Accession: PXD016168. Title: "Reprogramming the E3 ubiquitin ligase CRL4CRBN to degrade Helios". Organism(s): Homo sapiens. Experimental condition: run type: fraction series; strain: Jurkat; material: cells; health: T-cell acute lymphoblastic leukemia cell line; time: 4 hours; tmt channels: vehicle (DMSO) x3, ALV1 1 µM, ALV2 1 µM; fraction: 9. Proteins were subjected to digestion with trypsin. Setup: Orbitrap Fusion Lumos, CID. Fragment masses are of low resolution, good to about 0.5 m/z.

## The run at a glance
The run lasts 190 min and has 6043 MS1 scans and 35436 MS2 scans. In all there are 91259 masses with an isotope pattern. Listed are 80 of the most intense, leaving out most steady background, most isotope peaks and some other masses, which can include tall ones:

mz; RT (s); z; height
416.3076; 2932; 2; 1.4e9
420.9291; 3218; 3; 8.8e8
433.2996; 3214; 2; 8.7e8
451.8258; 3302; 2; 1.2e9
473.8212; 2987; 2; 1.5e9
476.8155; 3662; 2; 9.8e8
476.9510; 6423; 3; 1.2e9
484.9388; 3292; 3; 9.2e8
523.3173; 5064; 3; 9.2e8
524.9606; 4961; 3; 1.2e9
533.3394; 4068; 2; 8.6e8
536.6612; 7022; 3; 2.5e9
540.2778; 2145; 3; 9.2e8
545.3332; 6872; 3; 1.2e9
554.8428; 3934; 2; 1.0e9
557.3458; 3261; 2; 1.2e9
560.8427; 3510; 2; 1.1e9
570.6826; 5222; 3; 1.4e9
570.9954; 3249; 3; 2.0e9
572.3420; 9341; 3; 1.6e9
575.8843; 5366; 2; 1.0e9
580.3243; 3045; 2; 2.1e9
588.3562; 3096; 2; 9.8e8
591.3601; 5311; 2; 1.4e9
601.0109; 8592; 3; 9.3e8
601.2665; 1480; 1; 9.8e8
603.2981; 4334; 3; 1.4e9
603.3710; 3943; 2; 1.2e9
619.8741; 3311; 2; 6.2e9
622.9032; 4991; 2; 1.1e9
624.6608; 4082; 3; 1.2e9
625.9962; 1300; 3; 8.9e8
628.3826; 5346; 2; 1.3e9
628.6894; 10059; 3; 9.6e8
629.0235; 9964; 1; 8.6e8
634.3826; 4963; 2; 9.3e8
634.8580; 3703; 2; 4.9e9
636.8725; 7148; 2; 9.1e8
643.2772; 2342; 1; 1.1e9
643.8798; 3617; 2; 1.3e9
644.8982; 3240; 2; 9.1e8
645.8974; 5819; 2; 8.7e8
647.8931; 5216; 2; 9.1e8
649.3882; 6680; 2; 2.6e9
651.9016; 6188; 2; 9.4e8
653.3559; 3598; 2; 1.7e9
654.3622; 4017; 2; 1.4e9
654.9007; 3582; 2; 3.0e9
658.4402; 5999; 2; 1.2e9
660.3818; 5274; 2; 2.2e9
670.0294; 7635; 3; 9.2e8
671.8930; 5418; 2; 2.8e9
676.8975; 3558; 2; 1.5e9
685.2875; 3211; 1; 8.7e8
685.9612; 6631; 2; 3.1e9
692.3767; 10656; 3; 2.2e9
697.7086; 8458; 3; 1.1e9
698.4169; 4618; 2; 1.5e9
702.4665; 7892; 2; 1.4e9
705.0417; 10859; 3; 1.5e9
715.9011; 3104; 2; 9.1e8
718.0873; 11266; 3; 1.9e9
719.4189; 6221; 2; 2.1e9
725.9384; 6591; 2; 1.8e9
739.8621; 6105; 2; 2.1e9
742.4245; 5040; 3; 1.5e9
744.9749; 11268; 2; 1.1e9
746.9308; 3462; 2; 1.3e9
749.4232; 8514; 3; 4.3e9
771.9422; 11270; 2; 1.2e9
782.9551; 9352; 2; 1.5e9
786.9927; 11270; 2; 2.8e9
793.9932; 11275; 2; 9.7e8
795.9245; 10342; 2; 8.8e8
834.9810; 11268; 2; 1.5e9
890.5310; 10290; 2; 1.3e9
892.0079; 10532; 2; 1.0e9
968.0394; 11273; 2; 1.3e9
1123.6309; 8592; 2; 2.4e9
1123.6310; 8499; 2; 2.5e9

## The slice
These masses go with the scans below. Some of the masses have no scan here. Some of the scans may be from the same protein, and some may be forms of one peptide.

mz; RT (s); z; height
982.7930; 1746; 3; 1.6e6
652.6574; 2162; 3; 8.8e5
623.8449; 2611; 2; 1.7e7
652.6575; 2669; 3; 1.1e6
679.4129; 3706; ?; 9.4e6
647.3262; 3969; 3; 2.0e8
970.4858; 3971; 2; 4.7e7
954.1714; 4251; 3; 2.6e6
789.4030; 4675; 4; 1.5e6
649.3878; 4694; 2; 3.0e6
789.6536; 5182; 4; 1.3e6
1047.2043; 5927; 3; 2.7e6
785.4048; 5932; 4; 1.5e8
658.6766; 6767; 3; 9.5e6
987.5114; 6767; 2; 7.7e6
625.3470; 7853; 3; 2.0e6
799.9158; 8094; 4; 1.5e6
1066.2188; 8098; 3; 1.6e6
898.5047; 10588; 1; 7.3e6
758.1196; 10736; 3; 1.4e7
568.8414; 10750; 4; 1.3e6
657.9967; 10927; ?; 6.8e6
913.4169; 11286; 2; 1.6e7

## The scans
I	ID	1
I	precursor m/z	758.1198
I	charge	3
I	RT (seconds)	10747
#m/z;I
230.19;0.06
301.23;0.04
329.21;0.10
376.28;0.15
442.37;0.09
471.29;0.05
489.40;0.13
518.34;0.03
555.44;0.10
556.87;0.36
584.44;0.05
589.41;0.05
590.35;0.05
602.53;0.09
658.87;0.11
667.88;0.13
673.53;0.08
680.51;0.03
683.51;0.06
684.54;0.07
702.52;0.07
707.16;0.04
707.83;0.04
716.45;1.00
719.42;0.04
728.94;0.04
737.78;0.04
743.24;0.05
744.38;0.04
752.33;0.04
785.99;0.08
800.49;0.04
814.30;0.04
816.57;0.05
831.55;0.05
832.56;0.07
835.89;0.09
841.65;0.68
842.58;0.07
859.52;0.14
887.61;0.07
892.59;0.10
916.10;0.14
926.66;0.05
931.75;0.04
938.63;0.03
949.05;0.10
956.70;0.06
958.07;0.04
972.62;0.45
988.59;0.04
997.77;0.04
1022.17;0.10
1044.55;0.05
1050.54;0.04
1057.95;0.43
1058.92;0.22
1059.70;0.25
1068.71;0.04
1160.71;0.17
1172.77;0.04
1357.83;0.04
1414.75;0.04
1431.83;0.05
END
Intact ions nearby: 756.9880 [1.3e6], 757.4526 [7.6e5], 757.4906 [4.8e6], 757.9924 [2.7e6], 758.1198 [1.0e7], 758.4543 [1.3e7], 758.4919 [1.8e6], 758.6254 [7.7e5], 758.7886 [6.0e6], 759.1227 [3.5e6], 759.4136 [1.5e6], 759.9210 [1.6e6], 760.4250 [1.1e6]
Peak identities: 301.23 -> a1 | 329.21 -> b1 | 376.28 -> y1 | 442.37 -> b2 | 489.40 -> y2 | 555.44 -> b3 | 556.87 -> y8 2+ | 584.44 -> y3-H2O | 602.53 -> y3 | 658.87 -> b10 2+ | 673.53 -> y4 | 702.52 -> b4 | 716.45 -> b11 2+ | 728.94 -> y12 2+ | 785.99 -> y13 2+ | 800.49 -> b13 2+ | 816.57 -> b5 | 835.89 -> b14 2+ | 841.65 -> y6 | 842.58 -> y6 isotope | 859.52 -> y14 2+ | 887.61 -> b6 | 892.59 -> b15 2+ | 916.10 -> y15 2+ | 938.63 -> y7-H2O | 949.05 -> b16 2+ | 956.70 -> y7 | 972.62 -> y16 2+ | 988.59 -> b7 | 1160.71 -> b9 | 1414.75 -> b11-NH3 | 1431.83 -> b11
Rank 1: [TMT6plex]-VLLFNATGDRDPAALLK[TMT6plex]
Match confidence: 99%
Other possibilities: nothing close

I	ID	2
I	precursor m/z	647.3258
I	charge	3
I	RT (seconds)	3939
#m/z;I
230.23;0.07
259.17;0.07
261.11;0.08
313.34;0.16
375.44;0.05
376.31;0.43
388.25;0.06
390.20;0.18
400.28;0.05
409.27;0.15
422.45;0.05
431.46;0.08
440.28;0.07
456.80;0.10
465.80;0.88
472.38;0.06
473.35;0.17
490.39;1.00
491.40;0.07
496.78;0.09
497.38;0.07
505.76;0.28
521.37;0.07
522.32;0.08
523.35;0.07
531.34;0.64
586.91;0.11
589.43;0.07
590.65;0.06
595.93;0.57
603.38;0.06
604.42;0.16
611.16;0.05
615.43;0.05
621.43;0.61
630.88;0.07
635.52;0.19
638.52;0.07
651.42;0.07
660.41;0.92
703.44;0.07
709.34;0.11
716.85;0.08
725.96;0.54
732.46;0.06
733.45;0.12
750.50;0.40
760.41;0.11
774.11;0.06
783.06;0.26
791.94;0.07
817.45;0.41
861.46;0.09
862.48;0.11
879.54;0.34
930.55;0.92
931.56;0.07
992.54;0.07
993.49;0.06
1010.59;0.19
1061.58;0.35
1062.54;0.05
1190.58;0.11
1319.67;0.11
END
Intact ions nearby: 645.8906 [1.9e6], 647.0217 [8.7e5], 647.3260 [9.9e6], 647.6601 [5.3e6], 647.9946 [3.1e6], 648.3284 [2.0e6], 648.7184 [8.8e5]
Peak identities: 376.31 -> y1 | 388.25 -> b2 | 400.28 -> b9-H2O 2+ | 409.27 -> b9 2+ | 440.28 -> y5 2+ | 456.80 -> b10-H2O 2+ | 465.80 -> b10 2+ | 472.38 -> y2-H2O | 473.35 -> y2-NH3 | 490.39 -> y2 | 491.40 -> y2 isotope | 505.76 -> y6 2+ | 522.32 -> b11-H2O 2+ | 531.34 -> b11 2+ | 586.91 -> b12-H2O 2+ | 589.43 -> b5 | 595.93 -> b12 2+ | 603.38 -> y3-H2O | 604.42 -> y3-NH3 | 621.43 -> y3 | 651.42 -> b13-H2O 2+ | 660.41 -> b13 2+ | 703.44 -> b7 | 716.85 -> b14-H2O 2+ | 725.96 -> b14 2+ | 732.46 -> y4-H2O | 733.45 -> y13 2+ or y4-NH3 | 750.50 -> y4 | 760.41 -> b8 | 783.06 -> b15 2+ | 817.45 -> b9 | 861.46 -> y5-H2O | 862.48 -> y5-NH3 | 879.54 -> y5 | 930.55 -> b10 | 931.56 -> b10 isotope | 992.54 -> y6-H2O | 1010.59 -> y6 | 1061.58 -> b11 | 1062.54 -> b11 isotope | 1190.58 -> b12 | 1319.67 -> b13
Rank 1: [TMT6plex]-ASSGGGGGGLMEEMNK[TMT6plex]
Match confidence: 99%
Other possibilities: nothing close

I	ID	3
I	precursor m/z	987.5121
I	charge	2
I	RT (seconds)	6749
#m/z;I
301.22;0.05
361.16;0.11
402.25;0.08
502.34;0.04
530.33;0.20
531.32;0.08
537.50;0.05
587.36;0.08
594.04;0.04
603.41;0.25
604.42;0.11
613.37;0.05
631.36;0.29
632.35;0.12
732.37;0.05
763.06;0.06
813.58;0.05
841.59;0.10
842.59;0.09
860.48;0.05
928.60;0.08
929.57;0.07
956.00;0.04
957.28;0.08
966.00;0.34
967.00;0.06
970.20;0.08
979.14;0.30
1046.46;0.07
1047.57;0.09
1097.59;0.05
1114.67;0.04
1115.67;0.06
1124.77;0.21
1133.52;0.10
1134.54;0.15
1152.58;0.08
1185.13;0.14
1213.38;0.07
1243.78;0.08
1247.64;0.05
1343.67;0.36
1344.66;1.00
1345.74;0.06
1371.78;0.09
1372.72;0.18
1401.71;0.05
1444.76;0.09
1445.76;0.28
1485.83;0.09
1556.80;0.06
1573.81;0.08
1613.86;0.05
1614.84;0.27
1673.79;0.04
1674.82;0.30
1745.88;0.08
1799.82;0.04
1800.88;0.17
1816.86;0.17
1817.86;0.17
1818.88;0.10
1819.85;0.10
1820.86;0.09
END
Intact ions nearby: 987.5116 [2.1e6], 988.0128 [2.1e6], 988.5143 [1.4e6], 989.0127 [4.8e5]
Peak identities: 301.22 -> b1 | 361.16 -> y3 | 402.25 -> b2 | 502.34 -> a3 | 530.33 -> b3 | 531.32 -> b3 isotope | 603.41 -> y5 or a4 | 613.37 -> b4-H2O | 631.36 -> b4 | 632.35 -> b4 isotope | 732.37 -> y6 | 813.58 -> a6 | 841.59 -> b6 | 860.48 -> y7 | 928.60 -> b7 | 1046.46 -> y8 | 1097.59 -> b8-NH3 | 1114.67 -> b8 | 1133.52 -> y9 | 1343.67 -> y11 | 1371.78 -> b10 | 1444.76 -> y12 | 1613.86 -> b12 | 1673.79 -> y14 | 1799.82 -> b14
Rank 1: [TMT6plex]-ATQTPLSWQELEGER
Match confidence: 99%
Other possibilities: nothing close

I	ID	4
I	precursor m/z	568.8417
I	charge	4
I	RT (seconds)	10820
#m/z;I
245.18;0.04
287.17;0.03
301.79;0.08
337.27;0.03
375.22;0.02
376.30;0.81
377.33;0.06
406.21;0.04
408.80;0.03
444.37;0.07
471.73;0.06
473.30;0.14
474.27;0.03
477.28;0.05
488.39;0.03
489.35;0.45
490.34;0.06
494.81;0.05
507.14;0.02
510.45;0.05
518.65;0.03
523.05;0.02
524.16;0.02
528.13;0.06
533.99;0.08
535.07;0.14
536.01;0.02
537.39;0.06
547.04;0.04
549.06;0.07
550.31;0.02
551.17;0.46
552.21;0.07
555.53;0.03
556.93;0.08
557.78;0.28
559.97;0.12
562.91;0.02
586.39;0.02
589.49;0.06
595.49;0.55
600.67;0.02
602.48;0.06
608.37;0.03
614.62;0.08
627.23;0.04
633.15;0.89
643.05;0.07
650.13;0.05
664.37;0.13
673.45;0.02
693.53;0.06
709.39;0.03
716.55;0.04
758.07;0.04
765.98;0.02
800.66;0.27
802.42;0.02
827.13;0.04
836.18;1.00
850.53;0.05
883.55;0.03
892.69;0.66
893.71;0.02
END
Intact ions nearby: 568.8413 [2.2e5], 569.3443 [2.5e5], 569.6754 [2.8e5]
The same neutral mass as scan 1, in a different charge state. Recurring here: that scan's b13 2+, b14 2+, b15 2+, y1, y2, y3, y4 and y8 2+.
Peak identities: 376.30 -> y1 | 377.33 -> y1 isotope | 489.35 -> y2 | 490.34 -> y2 isotope | 555.53 -> b3 | 556.93 -> y8 2+ | 602.48 -> y3 | 614.62 -> y9 2+ | 673.45 -> y4 | 693.53 -> y11 2+ | 800.66 -> b13 2+ | 836.18 -> b14 2+ | 892.69 -> b15 2+
Rank 1: [TMT6plex]-VLLFNATGDRDPAALLK[TMT6plex]
Match confidence: 99%
Other possibilities: nothing close

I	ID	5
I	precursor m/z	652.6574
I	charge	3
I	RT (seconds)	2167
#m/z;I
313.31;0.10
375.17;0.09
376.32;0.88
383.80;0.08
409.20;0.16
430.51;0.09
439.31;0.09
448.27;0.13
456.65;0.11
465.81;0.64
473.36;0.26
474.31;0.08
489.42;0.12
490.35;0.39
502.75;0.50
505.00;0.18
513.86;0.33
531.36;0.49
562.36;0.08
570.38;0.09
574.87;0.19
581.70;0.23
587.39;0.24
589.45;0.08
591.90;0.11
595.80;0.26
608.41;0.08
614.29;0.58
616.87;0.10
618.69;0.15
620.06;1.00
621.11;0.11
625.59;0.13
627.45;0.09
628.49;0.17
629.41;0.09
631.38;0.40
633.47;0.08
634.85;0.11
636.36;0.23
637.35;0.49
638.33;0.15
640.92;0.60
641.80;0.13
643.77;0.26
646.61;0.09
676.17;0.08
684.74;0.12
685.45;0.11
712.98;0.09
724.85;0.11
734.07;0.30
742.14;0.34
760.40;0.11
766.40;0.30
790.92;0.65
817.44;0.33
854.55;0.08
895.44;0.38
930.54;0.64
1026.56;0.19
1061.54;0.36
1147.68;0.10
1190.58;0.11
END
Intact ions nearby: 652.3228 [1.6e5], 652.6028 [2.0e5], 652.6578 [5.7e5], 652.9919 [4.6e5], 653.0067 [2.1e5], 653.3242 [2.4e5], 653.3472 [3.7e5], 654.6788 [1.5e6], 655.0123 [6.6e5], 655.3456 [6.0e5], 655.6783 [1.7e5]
Relative to scan 2, the neutral mass is about 15.99 Da heavier. Recurring here: that scan's b10, b10 2+, b11, b11 2+, b12, b12 2+, y1 and y2. Moved by the same mass, divided by the ion's charge: scan 2's b14 2+ to 734.07, b15 2+ to 790.92, y3 to 637.35, y4 to 766.40, y5 to 895.44.
Peak identities: 376.32 -> y1 | 383.80 -> y4 2+ | 409.20 -> b9 2+ | 448.27 -> y5 2+ | 465.81 -> b10 2+ | 473.36 -> y2-NH3 | 474.31 -> y2-NH3 isotope | 490.35 -> y2 | 513.86 -> y6 2+ | 531.36 -> b11 2+ | 570.38 -> y7 2+ | 589.45 -> b5 | 595.80 -> b12 2+ | 627.45 -> y9 2+ | 637.35 -> y3 | 638.33 -> y3 isotope | 676.17 -> y11-NH3 2+ | 685.45 -> b7-H2O | 712.98 -> y12 2+ | 724.85 -> b14-H2O 2+ | 734.07 -> b14 2+ | 760.40 -> b8 | 766.40 -> y4 | 790.92 -> b15 2+ | 817.44 -> b9 | 895.44 -> y5 | 930.54 -> b10 | 1026.56 -> y6 | 1061.54 -> b11 | 1190.58 -> b12
Rank 1: [TMT6plex]-ASSGGGGGGLMEEM[Oxidation]NK[TMT6plex]
Match confidence: 99%
Other possibilities: nothing close

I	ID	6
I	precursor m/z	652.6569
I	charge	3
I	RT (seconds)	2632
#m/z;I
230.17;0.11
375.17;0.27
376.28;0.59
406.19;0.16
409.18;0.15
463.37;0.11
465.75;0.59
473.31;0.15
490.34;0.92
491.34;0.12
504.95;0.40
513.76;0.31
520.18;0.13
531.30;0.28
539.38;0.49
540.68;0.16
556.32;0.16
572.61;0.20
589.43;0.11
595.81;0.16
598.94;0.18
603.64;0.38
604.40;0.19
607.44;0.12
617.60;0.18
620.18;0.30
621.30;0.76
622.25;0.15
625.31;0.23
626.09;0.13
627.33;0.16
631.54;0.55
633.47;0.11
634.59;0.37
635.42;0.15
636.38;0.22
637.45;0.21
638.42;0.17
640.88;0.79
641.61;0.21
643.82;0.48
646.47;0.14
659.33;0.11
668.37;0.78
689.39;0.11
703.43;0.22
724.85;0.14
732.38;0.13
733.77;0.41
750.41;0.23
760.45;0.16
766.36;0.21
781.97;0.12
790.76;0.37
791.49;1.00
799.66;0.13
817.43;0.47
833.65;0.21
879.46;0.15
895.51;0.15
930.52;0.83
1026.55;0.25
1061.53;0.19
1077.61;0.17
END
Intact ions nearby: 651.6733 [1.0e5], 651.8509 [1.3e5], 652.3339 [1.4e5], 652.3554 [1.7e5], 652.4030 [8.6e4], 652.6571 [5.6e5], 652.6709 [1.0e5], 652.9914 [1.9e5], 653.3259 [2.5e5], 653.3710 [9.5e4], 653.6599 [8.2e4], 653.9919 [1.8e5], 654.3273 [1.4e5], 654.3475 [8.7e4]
Same precursor as scan 5, but 8 min later. A modification may sit on another residue here, which would move the fragments between the two sites. Shared peaks include scan 5's b10 2+, b14 2+, b15 2+, y1, y2, y6, y6 2+ and y9 2+.
Peak identities: 376.28 -> y1 | 409.18 -> b9 2+ | 465.75 -> b10 2+ | 473.31 -> y2-NH3 | 490.34 -> y2 | 491.34 -> y2 isotope | 513.76 -> y6 2+ | 539.38 -> b11 2+ | 589.43 -> b5 | 598.94 -> y8 2+ | 603.64 -> b12 2+ | 621.30 -> y3 | 622.25 -> y3 isotope | 627.33 -> y9 2+ | 659.33 -> b13-H2O 2+ | 668.37 -> b13 2+ | 703.43 -> b7 | 724.85 -> b14-H2O 2+ | 733.77 -> b14 2+ | 750.41 -> y4 | 760.45 -> b8 | 781.97 -> b15-H2O 2+ | 790.76 -> b15 2+ | 817.43 -> b9 | 879.46 -> y5 | 930.52 -> b10 | 1026.55 -> y6 | 1077.61 -> b11
Rank 1: [TMT6plex]-ASSGGGGGGLM[Oxidation]EEMNK[TMT6plex]
Match confidence: 98%
Other possibilities: nothing close

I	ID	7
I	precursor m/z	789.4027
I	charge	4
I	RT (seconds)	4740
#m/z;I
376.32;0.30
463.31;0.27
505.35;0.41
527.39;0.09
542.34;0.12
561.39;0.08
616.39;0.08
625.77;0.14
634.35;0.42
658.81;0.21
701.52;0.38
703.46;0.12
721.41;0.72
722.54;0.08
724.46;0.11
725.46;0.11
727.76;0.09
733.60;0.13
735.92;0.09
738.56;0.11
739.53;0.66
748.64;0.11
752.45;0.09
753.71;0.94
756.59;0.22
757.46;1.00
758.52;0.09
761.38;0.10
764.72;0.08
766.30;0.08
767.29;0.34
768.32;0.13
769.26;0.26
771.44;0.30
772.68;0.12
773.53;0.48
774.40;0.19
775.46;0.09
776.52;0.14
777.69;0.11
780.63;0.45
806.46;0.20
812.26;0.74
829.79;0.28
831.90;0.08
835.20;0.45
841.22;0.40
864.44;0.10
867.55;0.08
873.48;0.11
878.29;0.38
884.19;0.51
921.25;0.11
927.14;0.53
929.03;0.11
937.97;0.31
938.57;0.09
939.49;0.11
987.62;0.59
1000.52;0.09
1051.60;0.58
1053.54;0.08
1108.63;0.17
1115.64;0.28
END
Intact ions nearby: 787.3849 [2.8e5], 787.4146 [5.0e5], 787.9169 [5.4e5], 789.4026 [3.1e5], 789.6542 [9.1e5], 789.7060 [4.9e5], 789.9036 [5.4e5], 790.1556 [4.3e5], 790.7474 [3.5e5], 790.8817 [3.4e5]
Peak identities: 376.32 -> y1 | 505.35 -> y2 | 527.39 -> y7 2+ | 542.34 -> b4 | 616.39 -> y3-H2O | 634.35 -> y3 | 701.52 -> b17 3+ | 703.46 -> y4-H2O | 721.41 -> y4 | 722.54 -> y4 isotope | 738.56 -> b6 | 739.53 -> b18 3+ | 773.53 -> b12 2+ | 812.26 -> b20 3+ | 841.22 -> b21 3+ | 867.55 -> b7 | 873.48 -> b14 2+ | 884.19 -> b22 3+ | 927.14 -> b23 3+ | 937.97 -> b15 2+ | 939.49 -> y6 | 987.62 -> b16 2+ | 1051.60 -> b17 2+ | 1053.54 -> y7 | 1108.63 -> b18 2+
Rank 1: [TMT6plex]-AAAVPVEFQEHHLSEVQNM[Oxidation]ASEEK[TMT6plex]
Match confidence: 99%
Other possibilities: nothing close

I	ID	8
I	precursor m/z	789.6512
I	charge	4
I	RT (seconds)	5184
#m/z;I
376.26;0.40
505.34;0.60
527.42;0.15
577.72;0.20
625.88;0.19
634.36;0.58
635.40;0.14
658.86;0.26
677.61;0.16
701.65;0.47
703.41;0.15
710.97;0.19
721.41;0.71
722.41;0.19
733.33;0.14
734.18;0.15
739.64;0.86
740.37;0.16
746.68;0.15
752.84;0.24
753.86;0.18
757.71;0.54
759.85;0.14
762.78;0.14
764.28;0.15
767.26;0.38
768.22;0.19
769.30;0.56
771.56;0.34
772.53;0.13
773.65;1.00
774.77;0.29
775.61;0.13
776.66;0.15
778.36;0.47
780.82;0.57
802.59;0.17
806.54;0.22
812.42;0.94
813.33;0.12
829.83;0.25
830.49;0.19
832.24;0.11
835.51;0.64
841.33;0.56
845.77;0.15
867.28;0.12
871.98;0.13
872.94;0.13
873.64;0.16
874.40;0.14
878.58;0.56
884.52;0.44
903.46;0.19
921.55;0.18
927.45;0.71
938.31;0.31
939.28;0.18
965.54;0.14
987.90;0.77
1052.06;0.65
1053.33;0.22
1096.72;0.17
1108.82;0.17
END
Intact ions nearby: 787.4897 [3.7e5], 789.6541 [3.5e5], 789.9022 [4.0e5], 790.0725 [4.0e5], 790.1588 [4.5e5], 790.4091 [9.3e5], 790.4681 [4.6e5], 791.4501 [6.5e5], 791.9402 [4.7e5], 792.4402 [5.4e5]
Peak identities: 376.26 -> y1 | 505.34 -> y2 | 527.42 -> y7 2+ | 634.36 -> y3 | 635.40 -> y3 isotope | 703.41 -> y4-H2O | 721.41 -> y4 | 722.41 -> y4 isotope | 773.65 -> b12 2+ | 829.83 -> b13 2+ | 873.64 -> b14 2+ | 884.52 -> b22 3+ | 938.31 -> b15 2+ | 987.90 -> b16 2+ | 1052.06 -> b17 2+ | 1053.33 -> y7
Rank 1: [TMT6plex]-AAAVPVEFQEHHLSEVQ[Deamidated]NM[Oxidation]ASEEK[TMT6plex]
Match confidence: 30%
Other possibilities: [TMT6plex]-AAAVPVEFQ[Deamidated]EHHLSEVQNM[Oxidation]ASEEK[TMT6plex] (confidence 30%); [TMT6plex]-AAAVPVEFQEHHLSEVQN[Deamidated]M[Oxidation]ASEEK[TMT6plex] (confidence 15%); none of these (confidence 25%)

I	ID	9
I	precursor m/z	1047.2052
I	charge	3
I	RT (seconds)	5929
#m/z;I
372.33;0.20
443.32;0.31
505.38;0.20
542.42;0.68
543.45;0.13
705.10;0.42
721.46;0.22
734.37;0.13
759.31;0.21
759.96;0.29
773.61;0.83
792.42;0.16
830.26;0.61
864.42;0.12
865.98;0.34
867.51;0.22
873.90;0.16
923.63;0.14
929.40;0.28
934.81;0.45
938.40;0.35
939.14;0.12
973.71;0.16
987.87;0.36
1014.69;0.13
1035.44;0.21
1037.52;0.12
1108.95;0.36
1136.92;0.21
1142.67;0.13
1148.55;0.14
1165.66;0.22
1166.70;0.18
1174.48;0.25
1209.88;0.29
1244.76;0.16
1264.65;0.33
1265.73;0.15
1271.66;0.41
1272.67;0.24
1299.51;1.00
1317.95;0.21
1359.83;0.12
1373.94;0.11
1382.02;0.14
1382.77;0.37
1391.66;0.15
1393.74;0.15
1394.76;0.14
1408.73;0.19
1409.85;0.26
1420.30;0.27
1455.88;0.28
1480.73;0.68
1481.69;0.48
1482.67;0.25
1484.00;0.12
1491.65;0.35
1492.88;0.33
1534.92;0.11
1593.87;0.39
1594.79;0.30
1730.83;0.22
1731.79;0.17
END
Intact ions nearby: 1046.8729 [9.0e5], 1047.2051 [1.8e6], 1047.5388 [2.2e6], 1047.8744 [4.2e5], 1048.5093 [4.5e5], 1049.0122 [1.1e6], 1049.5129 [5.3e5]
Peak identities: 372.33 -> b2 | 443.32 -> b3 | 505.38 -> y2 | 542.42 -> b4 | 543.45 -> b4 isotope | 705.10 -> b11 2+ | 721.46 -> y4 | 773.61 -> b12 2+ | 792.42 -> y5 | 830.26 -> b13 2+ | 865.98 -> y13 2+ | 867.51 -> b7 | 873.90 -> b14 2+ | 923.63 -> y6 | 934.81 -> y14 2+ | 938.40 -> b15 2+ | 987.87 -> b16 2+ | 1014.69 -> b8 | 1037.52 -> y7 | 1108.95 -> b18 2+ | 1136.92 -> y17 2+ | 1142.67 -> b9 | 1148.55 -> y8-NH3 | 1165.66 -> y8 | 1166.70 -> y8 isotope | 1174.48 -> b19 2+ | 1209.88 -> b20 2+ | 1264.65 -> y9 | 1265.73 -> y9 isotope | 1271.66 -> b10 | 1272.67 -> b10 isotope | 1299.51 -> y20 2+ | 1317.95 -> b22 2+ | 1382.02 -> b23 2+ | 1391.66 -> b11-NH3 | 1393.74 -> y10 | 1394.76 -> y10 isotope | 1408.73 -> b11 | 1480.73 -> y11 | 1481.69 -> y11 isotope | 1593.87 -> y12 | 1594.79 -> y12 isotope | 1730.83 -> y13 | 1731.79 -> y13 isotope
Rank 1: [TMT6plex]-AAAVPVEFQEHHLSEVQNMASEEK[TMT6plex] with an M+1 precursor
Match confidence: 90%
Other possibilities: [TMT6plex]-AAAVPVEFQ[Deamidated]EHHLSEVQNMASEEK[TMT6plex] (confidence 5%)

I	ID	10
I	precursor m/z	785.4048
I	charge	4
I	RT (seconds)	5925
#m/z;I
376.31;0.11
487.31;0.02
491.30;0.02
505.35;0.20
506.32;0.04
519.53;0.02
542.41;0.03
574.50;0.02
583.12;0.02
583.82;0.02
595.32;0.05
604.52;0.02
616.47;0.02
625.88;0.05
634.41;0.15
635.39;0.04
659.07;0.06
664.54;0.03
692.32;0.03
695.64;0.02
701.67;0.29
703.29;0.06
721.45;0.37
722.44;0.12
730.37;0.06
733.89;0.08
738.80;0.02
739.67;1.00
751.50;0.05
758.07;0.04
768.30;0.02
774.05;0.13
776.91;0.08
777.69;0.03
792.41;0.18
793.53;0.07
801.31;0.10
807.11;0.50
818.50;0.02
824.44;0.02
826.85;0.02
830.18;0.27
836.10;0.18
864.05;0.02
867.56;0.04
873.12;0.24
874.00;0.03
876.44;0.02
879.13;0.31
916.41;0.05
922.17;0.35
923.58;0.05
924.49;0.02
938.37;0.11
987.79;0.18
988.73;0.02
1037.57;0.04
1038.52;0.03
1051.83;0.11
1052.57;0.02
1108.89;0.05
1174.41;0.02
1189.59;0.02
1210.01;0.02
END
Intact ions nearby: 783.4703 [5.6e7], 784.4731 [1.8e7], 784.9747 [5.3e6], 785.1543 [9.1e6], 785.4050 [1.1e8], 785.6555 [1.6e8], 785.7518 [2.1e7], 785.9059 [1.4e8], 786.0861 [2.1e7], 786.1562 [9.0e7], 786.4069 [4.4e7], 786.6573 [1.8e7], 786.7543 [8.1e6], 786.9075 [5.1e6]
Against scan 7, this peptide measures about 15.99 Da lighter. Recurring here: that scan's b16 2+, b17 2+, b17 3+, b18 3+, y1, y2, y3 and y4. Shifted by that mass, divided by the ion's charge: scan 7's b20 3+ to 807.11, b21 3+ to 836.10, b22 3+ to 879.13, b23 3+ to 922.17, y6 to 923.58.
Peak identities: 376.31 -> y1 | 505.35 -> y2 | 506.32 -> y2 isotope | 542.41 -> b4 | 634.41 -> y3 | 635.39 -> y3 isotope | 701.67 -> b17 3+ | 721.45 -> y4 | 722.44 -> y4 isotope | 739.67 -> b18 3+ | 792.41 -> y5 | 793.53 -> y5 isotope | 807.11 -> b20 3+ | 830.18 -> b13 2+ | 836.10 -> b21 3+ | 867.56 -> b7 | 879.13 -> b22 3+ | 922.17 -> b23 3+ | 923.58 -> y6 | 924.49 -> y6 isotope | 938.37 -> b15 2+ | 987.79 -> b16 2+ | 1037.57 -> y7 | 1038.52 -> y7 isotope | 1051.83 -> b17 2+
Rank 1: [TMT6plex]-AAAVPVEFQEHHLSEVQNMASEEK[TMT6plex]
Match confidence: 99%
Other possibilities: nothing close

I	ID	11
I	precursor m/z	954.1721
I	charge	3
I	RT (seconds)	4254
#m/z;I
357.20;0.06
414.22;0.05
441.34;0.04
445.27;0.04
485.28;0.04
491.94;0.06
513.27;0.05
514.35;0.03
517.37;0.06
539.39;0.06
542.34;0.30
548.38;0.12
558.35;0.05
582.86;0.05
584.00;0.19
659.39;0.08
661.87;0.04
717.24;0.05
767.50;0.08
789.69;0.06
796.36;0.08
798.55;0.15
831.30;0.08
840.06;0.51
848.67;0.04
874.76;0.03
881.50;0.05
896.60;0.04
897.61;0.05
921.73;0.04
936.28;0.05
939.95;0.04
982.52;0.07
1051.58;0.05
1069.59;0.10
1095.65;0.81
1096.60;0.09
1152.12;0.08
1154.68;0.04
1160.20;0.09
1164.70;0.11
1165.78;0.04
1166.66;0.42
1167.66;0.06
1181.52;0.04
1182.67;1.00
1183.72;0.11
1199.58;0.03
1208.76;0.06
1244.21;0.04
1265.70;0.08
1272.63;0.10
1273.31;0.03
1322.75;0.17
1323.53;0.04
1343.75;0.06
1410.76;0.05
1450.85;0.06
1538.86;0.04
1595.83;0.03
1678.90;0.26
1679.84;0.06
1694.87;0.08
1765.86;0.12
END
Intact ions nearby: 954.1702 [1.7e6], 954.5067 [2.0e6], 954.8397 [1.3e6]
Peak identities: 357.20 -> y3-NH3 | 414.22 -> b2 | 445.27 -> y4 | 542.34 -> b3 | 548.38 -> y10 2+ | 558.35 -> y5 | 584.00 -> y11 2+ | 659.39 -> y6 | 661.87 -> y13 2+ | 767.50 -> b5 | 796.36 -> y7 | 798.55 -> b13 2+ | 840.06 -> y16 2+ | 881.50 -> b6 | 896.60 -> y17 2+ | 897.61 -> y8 | 939.95 -> y18 2+ | 1051.58 -> b8-H2O | 1069.59 -> b8 | 1095.65 -> y10 | 1096.60 -> y10 isotope | 1152.12 -> b20 2+ | 1154.68 -> a9 | 1160.20 -> y22 2+ | 1164.70 -> b9-H2O | 1165.78 -> b9-H2O isotope | 1166.66 -> y11 | 1167.66 -> y11 isotope | 1182.67 -> b9 | 1183.72 -> b9 isotope | 1208.76 -> b21 2+ | 1244.21 -> b22 2+ | 1265.70 -> y12 | 1272.63 -> y24 2+ | 1322.75 -> y13 | 1343.75 -> b24 2+ | 1410.76 -> b11 | 1450.85 -> y14 | 1538.86 -> b12 | 1595.83 -> b13 | 1678.90 -> y16 | 1679.84 -> y16 isotope | 1694.87 -> b14 | 1765.86 -> b15
Rank 1: [TMT6plex]-SPQPQNTSLPMQGVAPTTHTIAQAR
Match confidence: 99%
Other possibilities: nothing close

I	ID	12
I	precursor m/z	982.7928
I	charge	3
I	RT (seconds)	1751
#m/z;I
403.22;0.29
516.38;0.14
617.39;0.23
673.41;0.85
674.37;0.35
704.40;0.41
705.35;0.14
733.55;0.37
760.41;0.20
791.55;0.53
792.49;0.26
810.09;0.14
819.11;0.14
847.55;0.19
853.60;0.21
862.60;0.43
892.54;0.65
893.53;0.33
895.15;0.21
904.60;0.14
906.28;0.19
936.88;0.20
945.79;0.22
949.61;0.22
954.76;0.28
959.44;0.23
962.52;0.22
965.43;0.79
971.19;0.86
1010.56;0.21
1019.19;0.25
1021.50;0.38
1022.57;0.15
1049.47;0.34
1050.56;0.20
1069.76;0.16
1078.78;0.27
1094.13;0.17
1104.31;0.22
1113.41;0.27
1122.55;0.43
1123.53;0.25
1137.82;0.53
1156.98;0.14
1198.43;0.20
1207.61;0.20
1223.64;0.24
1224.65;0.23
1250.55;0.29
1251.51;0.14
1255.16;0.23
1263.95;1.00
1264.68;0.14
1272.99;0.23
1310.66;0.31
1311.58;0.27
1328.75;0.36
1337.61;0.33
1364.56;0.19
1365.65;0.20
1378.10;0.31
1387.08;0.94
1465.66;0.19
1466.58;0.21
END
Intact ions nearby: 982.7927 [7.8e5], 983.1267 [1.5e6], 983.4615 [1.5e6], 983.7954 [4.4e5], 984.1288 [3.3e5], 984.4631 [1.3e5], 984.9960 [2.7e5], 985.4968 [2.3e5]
Peak identities: 403.22 -> y3 | 516.38 -> y4 | 617.39 -> y5 | 673.41 -> b4 | 674.37 -> b4 isotope | 704.40 -> y6 | 705.35 -> y6 isotope | 760.41 -> b5 | 791.55 -> y7 | 792.49 -> y7 isotope | 810.09 -> b14-H2O 2+ | 819.11 -> b14 2+ | 847.55 -> b6 | 853.60 -> b15-H2O 2+ | 862.60 -> b15 2+ | 892.54 -> y8 | 893.53 -> y8 isotope | 906.28 -> y17 2+ | 949.61 -> y18 2+ | 962.52 -> b7 | 1019.19 -> b18-H2O 2+ | 1021.50 -> y9 | 1022.57 -> y9 isotope | 1049.47 -> b8 | 1078.78 -> b19 2+ | 1094.13 -> y21 2+ | 1122.55 -> y10 | 1123.53 -> y10 isotope | 1137.82 -> y22 2+ | 1223.64 -> y11 | 1224.65 -> y11 isotope | 1250.55 -> b10 | 1251.51 -> b10 isotope | 1310.66 -> y12 | 1311.58 -> y12 isotope | 1364.56 -> b11 | 1365.65 -> b11 isotope | 1387.08 -> b25 2+ | 1465.66 -> b12 | 1466.58 -> b12 isotope
Rank 1: [TMT6plex]-NETVSSN[Deamidated]SSNNTGNSTTETSSTLEVR
Match confidence: 80%
Other possibilities: [TMT6plex]-NETVSSNSSN[Deamidated]NTGNSTTETSSTLEVR (confidence 5%)

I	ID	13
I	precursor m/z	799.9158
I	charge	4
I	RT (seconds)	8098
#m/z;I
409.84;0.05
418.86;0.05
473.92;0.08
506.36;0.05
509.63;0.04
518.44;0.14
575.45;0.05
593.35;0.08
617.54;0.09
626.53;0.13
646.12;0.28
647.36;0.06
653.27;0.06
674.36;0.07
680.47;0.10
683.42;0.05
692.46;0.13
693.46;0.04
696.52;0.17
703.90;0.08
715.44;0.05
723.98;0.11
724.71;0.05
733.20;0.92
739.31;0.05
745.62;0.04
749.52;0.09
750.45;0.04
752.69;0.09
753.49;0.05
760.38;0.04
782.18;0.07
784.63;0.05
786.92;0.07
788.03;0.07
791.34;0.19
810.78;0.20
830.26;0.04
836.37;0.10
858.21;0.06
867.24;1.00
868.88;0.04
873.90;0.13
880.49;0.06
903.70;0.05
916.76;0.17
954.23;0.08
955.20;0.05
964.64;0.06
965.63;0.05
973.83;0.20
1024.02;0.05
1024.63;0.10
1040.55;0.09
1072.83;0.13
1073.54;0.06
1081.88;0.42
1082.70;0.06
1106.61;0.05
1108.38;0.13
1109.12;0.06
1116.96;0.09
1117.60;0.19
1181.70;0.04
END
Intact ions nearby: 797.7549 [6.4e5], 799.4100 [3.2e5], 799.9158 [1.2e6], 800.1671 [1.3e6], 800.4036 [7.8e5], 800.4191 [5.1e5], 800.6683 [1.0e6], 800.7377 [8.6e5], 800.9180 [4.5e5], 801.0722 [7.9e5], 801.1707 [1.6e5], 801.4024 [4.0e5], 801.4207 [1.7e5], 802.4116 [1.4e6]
Peak identities: 506.36 -> b2 | 518.44 -> b8 2+ | 593.35 -> b3 | 617.54 -> y8 2+ | 626.53 -> b10 2+ | 646.12 -> y5 or y9 2+ | 674.36 -> b4-H2O | 692.46 -> b4 | 693.46 -> b4 isotope | 696.52 -> y10 2+ | 723.98 -> b12-H2O 2+ | 733.20 -> b12 2+ | 749.52 -> b5 | 750.45 -> b5 isotope | 810.78 -> y12 2+ or y20-H2O 3+ | 836.37 -> b6 | 867.24 -> y13 2+ | 916.76 -> y14 2+ | 954.23 -> b16 2+ | 973.83 -> y15 2+ or b17-H2O 2+ | 1024.02 -> y16 2+ | 1081.88 -> y17 2+ | 1116.96 -> y18 2+
Rank 1: [TMT6plex]-YISVGSQADTNVIDLTGDDK[TMT6plex]DDLQR
Match confidence: 99%
Other possibilities: nothing close

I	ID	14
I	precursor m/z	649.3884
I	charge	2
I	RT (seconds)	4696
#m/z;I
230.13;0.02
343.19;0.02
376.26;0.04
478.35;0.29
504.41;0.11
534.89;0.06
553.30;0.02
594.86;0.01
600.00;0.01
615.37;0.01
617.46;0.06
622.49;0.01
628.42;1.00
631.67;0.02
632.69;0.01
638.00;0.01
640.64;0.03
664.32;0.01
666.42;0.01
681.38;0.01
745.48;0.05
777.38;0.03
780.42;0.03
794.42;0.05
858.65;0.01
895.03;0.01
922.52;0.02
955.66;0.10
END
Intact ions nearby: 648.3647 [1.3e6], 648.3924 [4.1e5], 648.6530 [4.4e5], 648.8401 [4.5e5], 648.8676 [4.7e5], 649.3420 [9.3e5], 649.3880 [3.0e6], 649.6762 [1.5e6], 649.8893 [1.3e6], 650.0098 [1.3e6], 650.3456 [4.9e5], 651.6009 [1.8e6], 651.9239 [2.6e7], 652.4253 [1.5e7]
Peak identities: 230.13 -> b2 | 343.19 -> b3 | 376.26 -> y1 | 478.35 -> y6 2+ | 504.41 -> y2 | 534.89 -> y7 2+ | 553.30 -> b5 | 617.46 -> y3 | 640.64 -> prec-H2O 2+ | 681.38 -> b6 | 745.48 -> y4 | 777.38 -> b7-NH3 | 794.42 -> b7 | 922.52 -> b8 | 955.66 -> y6
Rank 1: DNLPIQIQK[TMT6plex]
Match confidence: 99%
Other possibilities: nothing close

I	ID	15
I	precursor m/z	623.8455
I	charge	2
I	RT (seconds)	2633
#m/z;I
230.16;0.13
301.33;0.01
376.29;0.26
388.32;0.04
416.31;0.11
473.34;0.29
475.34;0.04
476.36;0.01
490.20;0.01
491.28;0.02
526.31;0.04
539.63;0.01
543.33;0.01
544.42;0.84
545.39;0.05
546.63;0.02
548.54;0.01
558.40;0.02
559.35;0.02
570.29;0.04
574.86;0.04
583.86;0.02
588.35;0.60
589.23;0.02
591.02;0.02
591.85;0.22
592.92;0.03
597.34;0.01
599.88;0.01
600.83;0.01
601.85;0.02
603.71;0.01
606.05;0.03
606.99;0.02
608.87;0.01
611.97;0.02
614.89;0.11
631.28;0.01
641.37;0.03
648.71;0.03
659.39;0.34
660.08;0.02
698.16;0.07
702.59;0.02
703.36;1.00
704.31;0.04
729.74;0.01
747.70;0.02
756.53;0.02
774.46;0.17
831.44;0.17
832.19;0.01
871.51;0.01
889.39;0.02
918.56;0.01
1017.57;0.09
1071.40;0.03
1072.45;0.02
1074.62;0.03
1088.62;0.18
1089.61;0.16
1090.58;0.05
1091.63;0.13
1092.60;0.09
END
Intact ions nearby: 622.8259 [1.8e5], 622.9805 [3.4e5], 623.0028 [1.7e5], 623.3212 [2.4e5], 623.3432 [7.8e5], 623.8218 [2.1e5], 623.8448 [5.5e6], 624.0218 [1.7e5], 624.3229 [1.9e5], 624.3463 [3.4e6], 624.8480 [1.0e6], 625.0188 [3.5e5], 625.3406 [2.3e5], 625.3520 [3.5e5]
Peak identities: 376.29 -> y1 | 388.32 -> a1 | 416.31 -> b1 | 473.34 -> b2 or y2 | 526.31 -> y3-H2O | 544.42 -> y3 | 545.39 -> y3 isotope | 570.29 -> b3-H2O | 588.35 -> b3 | 589.23 -> b3 isotope | 614.89 -> prec-H2O 2+ | 641.37 -> y4-H2O | 659.39 -> y4 | 703.36 -> b4 | 704.31 -> b4 isotope | 774.46 -> y5 | 831.44 -> y6
Rank 1: [TMT6plex]-WGDDAPK[TMT6plex]
Match confidence: 99%
Other possibilities: nothing close

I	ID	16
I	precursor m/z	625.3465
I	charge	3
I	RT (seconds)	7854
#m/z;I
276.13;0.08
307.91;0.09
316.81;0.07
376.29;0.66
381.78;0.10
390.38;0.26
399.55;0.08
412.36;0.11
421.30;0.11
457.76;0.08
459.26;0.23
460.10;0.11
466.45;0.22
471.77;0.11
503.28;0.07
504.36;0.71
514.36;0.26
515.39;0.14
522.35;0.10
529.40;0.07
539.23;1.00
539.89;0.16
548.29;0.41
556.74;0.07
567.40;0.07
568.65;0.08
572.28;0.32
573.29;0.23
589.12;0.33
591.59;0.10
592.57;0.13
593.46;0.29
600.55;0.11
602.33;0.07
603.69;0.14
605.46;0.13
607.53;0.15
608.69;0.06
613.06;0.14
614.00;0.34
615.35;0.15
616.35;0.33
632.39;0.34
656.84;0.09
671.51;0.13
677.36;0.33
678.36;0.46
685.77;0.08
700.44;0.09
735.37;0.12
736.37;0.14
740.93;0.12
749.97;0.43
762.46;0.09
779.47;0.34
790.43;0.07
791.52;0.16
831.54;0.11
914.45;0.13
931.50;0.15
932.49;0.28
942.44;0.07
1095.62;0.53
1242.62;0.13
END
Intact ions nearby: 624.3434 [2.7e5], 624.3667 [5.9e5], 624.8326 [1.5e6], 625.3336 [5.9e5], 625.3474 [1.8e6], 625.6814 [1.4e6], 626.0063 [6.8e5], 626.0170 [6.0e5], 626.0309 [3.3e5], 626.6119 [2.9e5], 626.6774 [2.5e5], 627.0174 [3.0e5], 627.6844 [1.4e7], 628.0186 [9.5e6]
Peak identities: 316.81 -> y3 2+ | 376.29 -> y1 | 390.38 -> y4 2+ | 412.36 -> b2-H2O | 457.76 -> b6-H2O 2+ | 471.77 -> y5 2+ | 504.36 -> y2 | 522.35 -> y6 2+ | 539.23 -> b7-H2O 2+ | 548.29 -> b7 2+ | 593.46 -> y7-H2O 2+ | 602.33 -> y7 2+ | 613.06 -> b8-H2O 2+ | 615.35 -> y3-NH3 | 632.39 -> y3 | 671.51 -> b4 | 685.77 -> b9 2+ | 740.93 -> b10-H2O 2+ | 749.97 -> b10 2+ | 762.46 -> y4-NH3 | 779.47 -> y4 | 831.54 -> b5 | 932.49 -> b6 | 942.44 -> y5 | 1095.62 -> b7 | 1242.62 -> b8
Rank 1: [TMT6plex]-VTQLC[Carbamidomethyl]TYFQQK[TMT6plex]
Match confidence: 99%
Other possibilities: nothing close

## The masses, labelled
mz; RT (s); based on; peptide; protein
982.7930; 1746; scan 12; [TMT6plex]-NETVSSN[Deamidated]SSNNTGNSTTETSSTLEVR (site uncertain); STRBP
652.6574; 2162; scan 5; [TMT6plex]-ASSGGGGGGLMEEM[Oxidation]NK[TMT6plex]; EVL
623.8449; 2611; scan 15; [TMT6plex]-WGDDAPK[TMT6plex]; INTS4
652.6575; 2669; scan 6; [TMT6plex]-ASSGGGGGGLM[Oxidation]EEMNK[TMT6plex]; EVL
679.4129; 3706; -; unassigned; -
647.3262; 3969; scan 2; [TMT6plex]-ASSGGGGGGLMEEMNK[TMT6plex]; EVL
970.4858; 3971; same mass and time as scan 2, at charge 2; [TMT6plex]-ASSGGGGGGLMEEMNK[TMT6plex]; EVL
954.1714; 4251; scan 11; [TMT6plex]-SPQPQNTSLPMQGVAPTTHTIAQAR; INO80D
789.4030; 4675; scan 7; [TMT6plex]-AAAVPVEFQEHHLSEVQNM[Oxidation]ASEEK[TMT6plex]; IDH3B
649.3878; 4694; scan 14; DNLPIQIQK[TMT6plex]; STRBP
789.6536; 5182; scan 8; [TMT6plex]-AAAVPVEFQEHHLSEVQ[Deamidated]NM[Oxidation]ASEEK[TMT6plex] (only a guess); IDH3B, if the peptide is right
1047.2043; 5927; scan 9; [TMT6plex]-AAAVPVEFQEHHLSEVQNMASEEK[TMT6plex] with an M+1 precursor; IDH3B
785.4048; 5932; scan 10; [TMT6plex]-AAAVPVEFQEHHLSEVQNMASEEK[TMT6plex]; IDH3B
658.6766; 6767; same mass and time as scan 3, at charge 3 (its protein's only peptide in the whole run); [TMT6plex]-ATQTPLSWQELEGER; FAM117A (rests on one peptide)
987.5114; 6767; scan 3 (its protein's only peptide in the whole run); [TMT6plex]-ATQTPLSWQELEGER; FAM117A (rests on one peptide)
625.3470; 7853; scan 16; [TMT6plex]-VTQLC[Carbamidomethyl]TYFQQK[TMT6plex]; INO80D
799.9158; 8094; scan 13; [TMT6plex]-YISVGSQADTNVIDLTGDDK[TMT6plex]DDLQR; USP25
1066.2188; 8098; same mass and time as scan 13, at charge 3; [TMT6plex]-YISVGSQADTNVIDLTGDDK[TMT6plex]DDLQR; USP25
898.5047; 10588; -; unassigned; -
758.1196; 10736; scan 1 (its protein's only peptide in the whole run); [TMT6plex]-VLLFNATGDRDPAALLK[TMT6plex]; FPGS (rests on one peptide)
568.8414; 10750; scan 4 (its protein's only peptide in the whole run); [TMT6plex]-VLLFNATGDRDPAALLK[TMT6plex]; FPGS (rests on one peptide)
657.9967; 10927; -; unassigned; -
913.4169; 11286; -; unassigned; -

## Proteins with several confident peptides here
- Scans 11 and 16: 2 peptides of INO80 complex subunit D (INO80D, Q53TQ3). These scans cover residues 232-256 and 371-381 of its 1027 residues.
- Scans 12 and 14: 2 peptides of Spermatid perinuclear RNA-binding protein (STRBP, Q96SI9). These scans cover residues 123-131 and 476-501 of its 672 residues.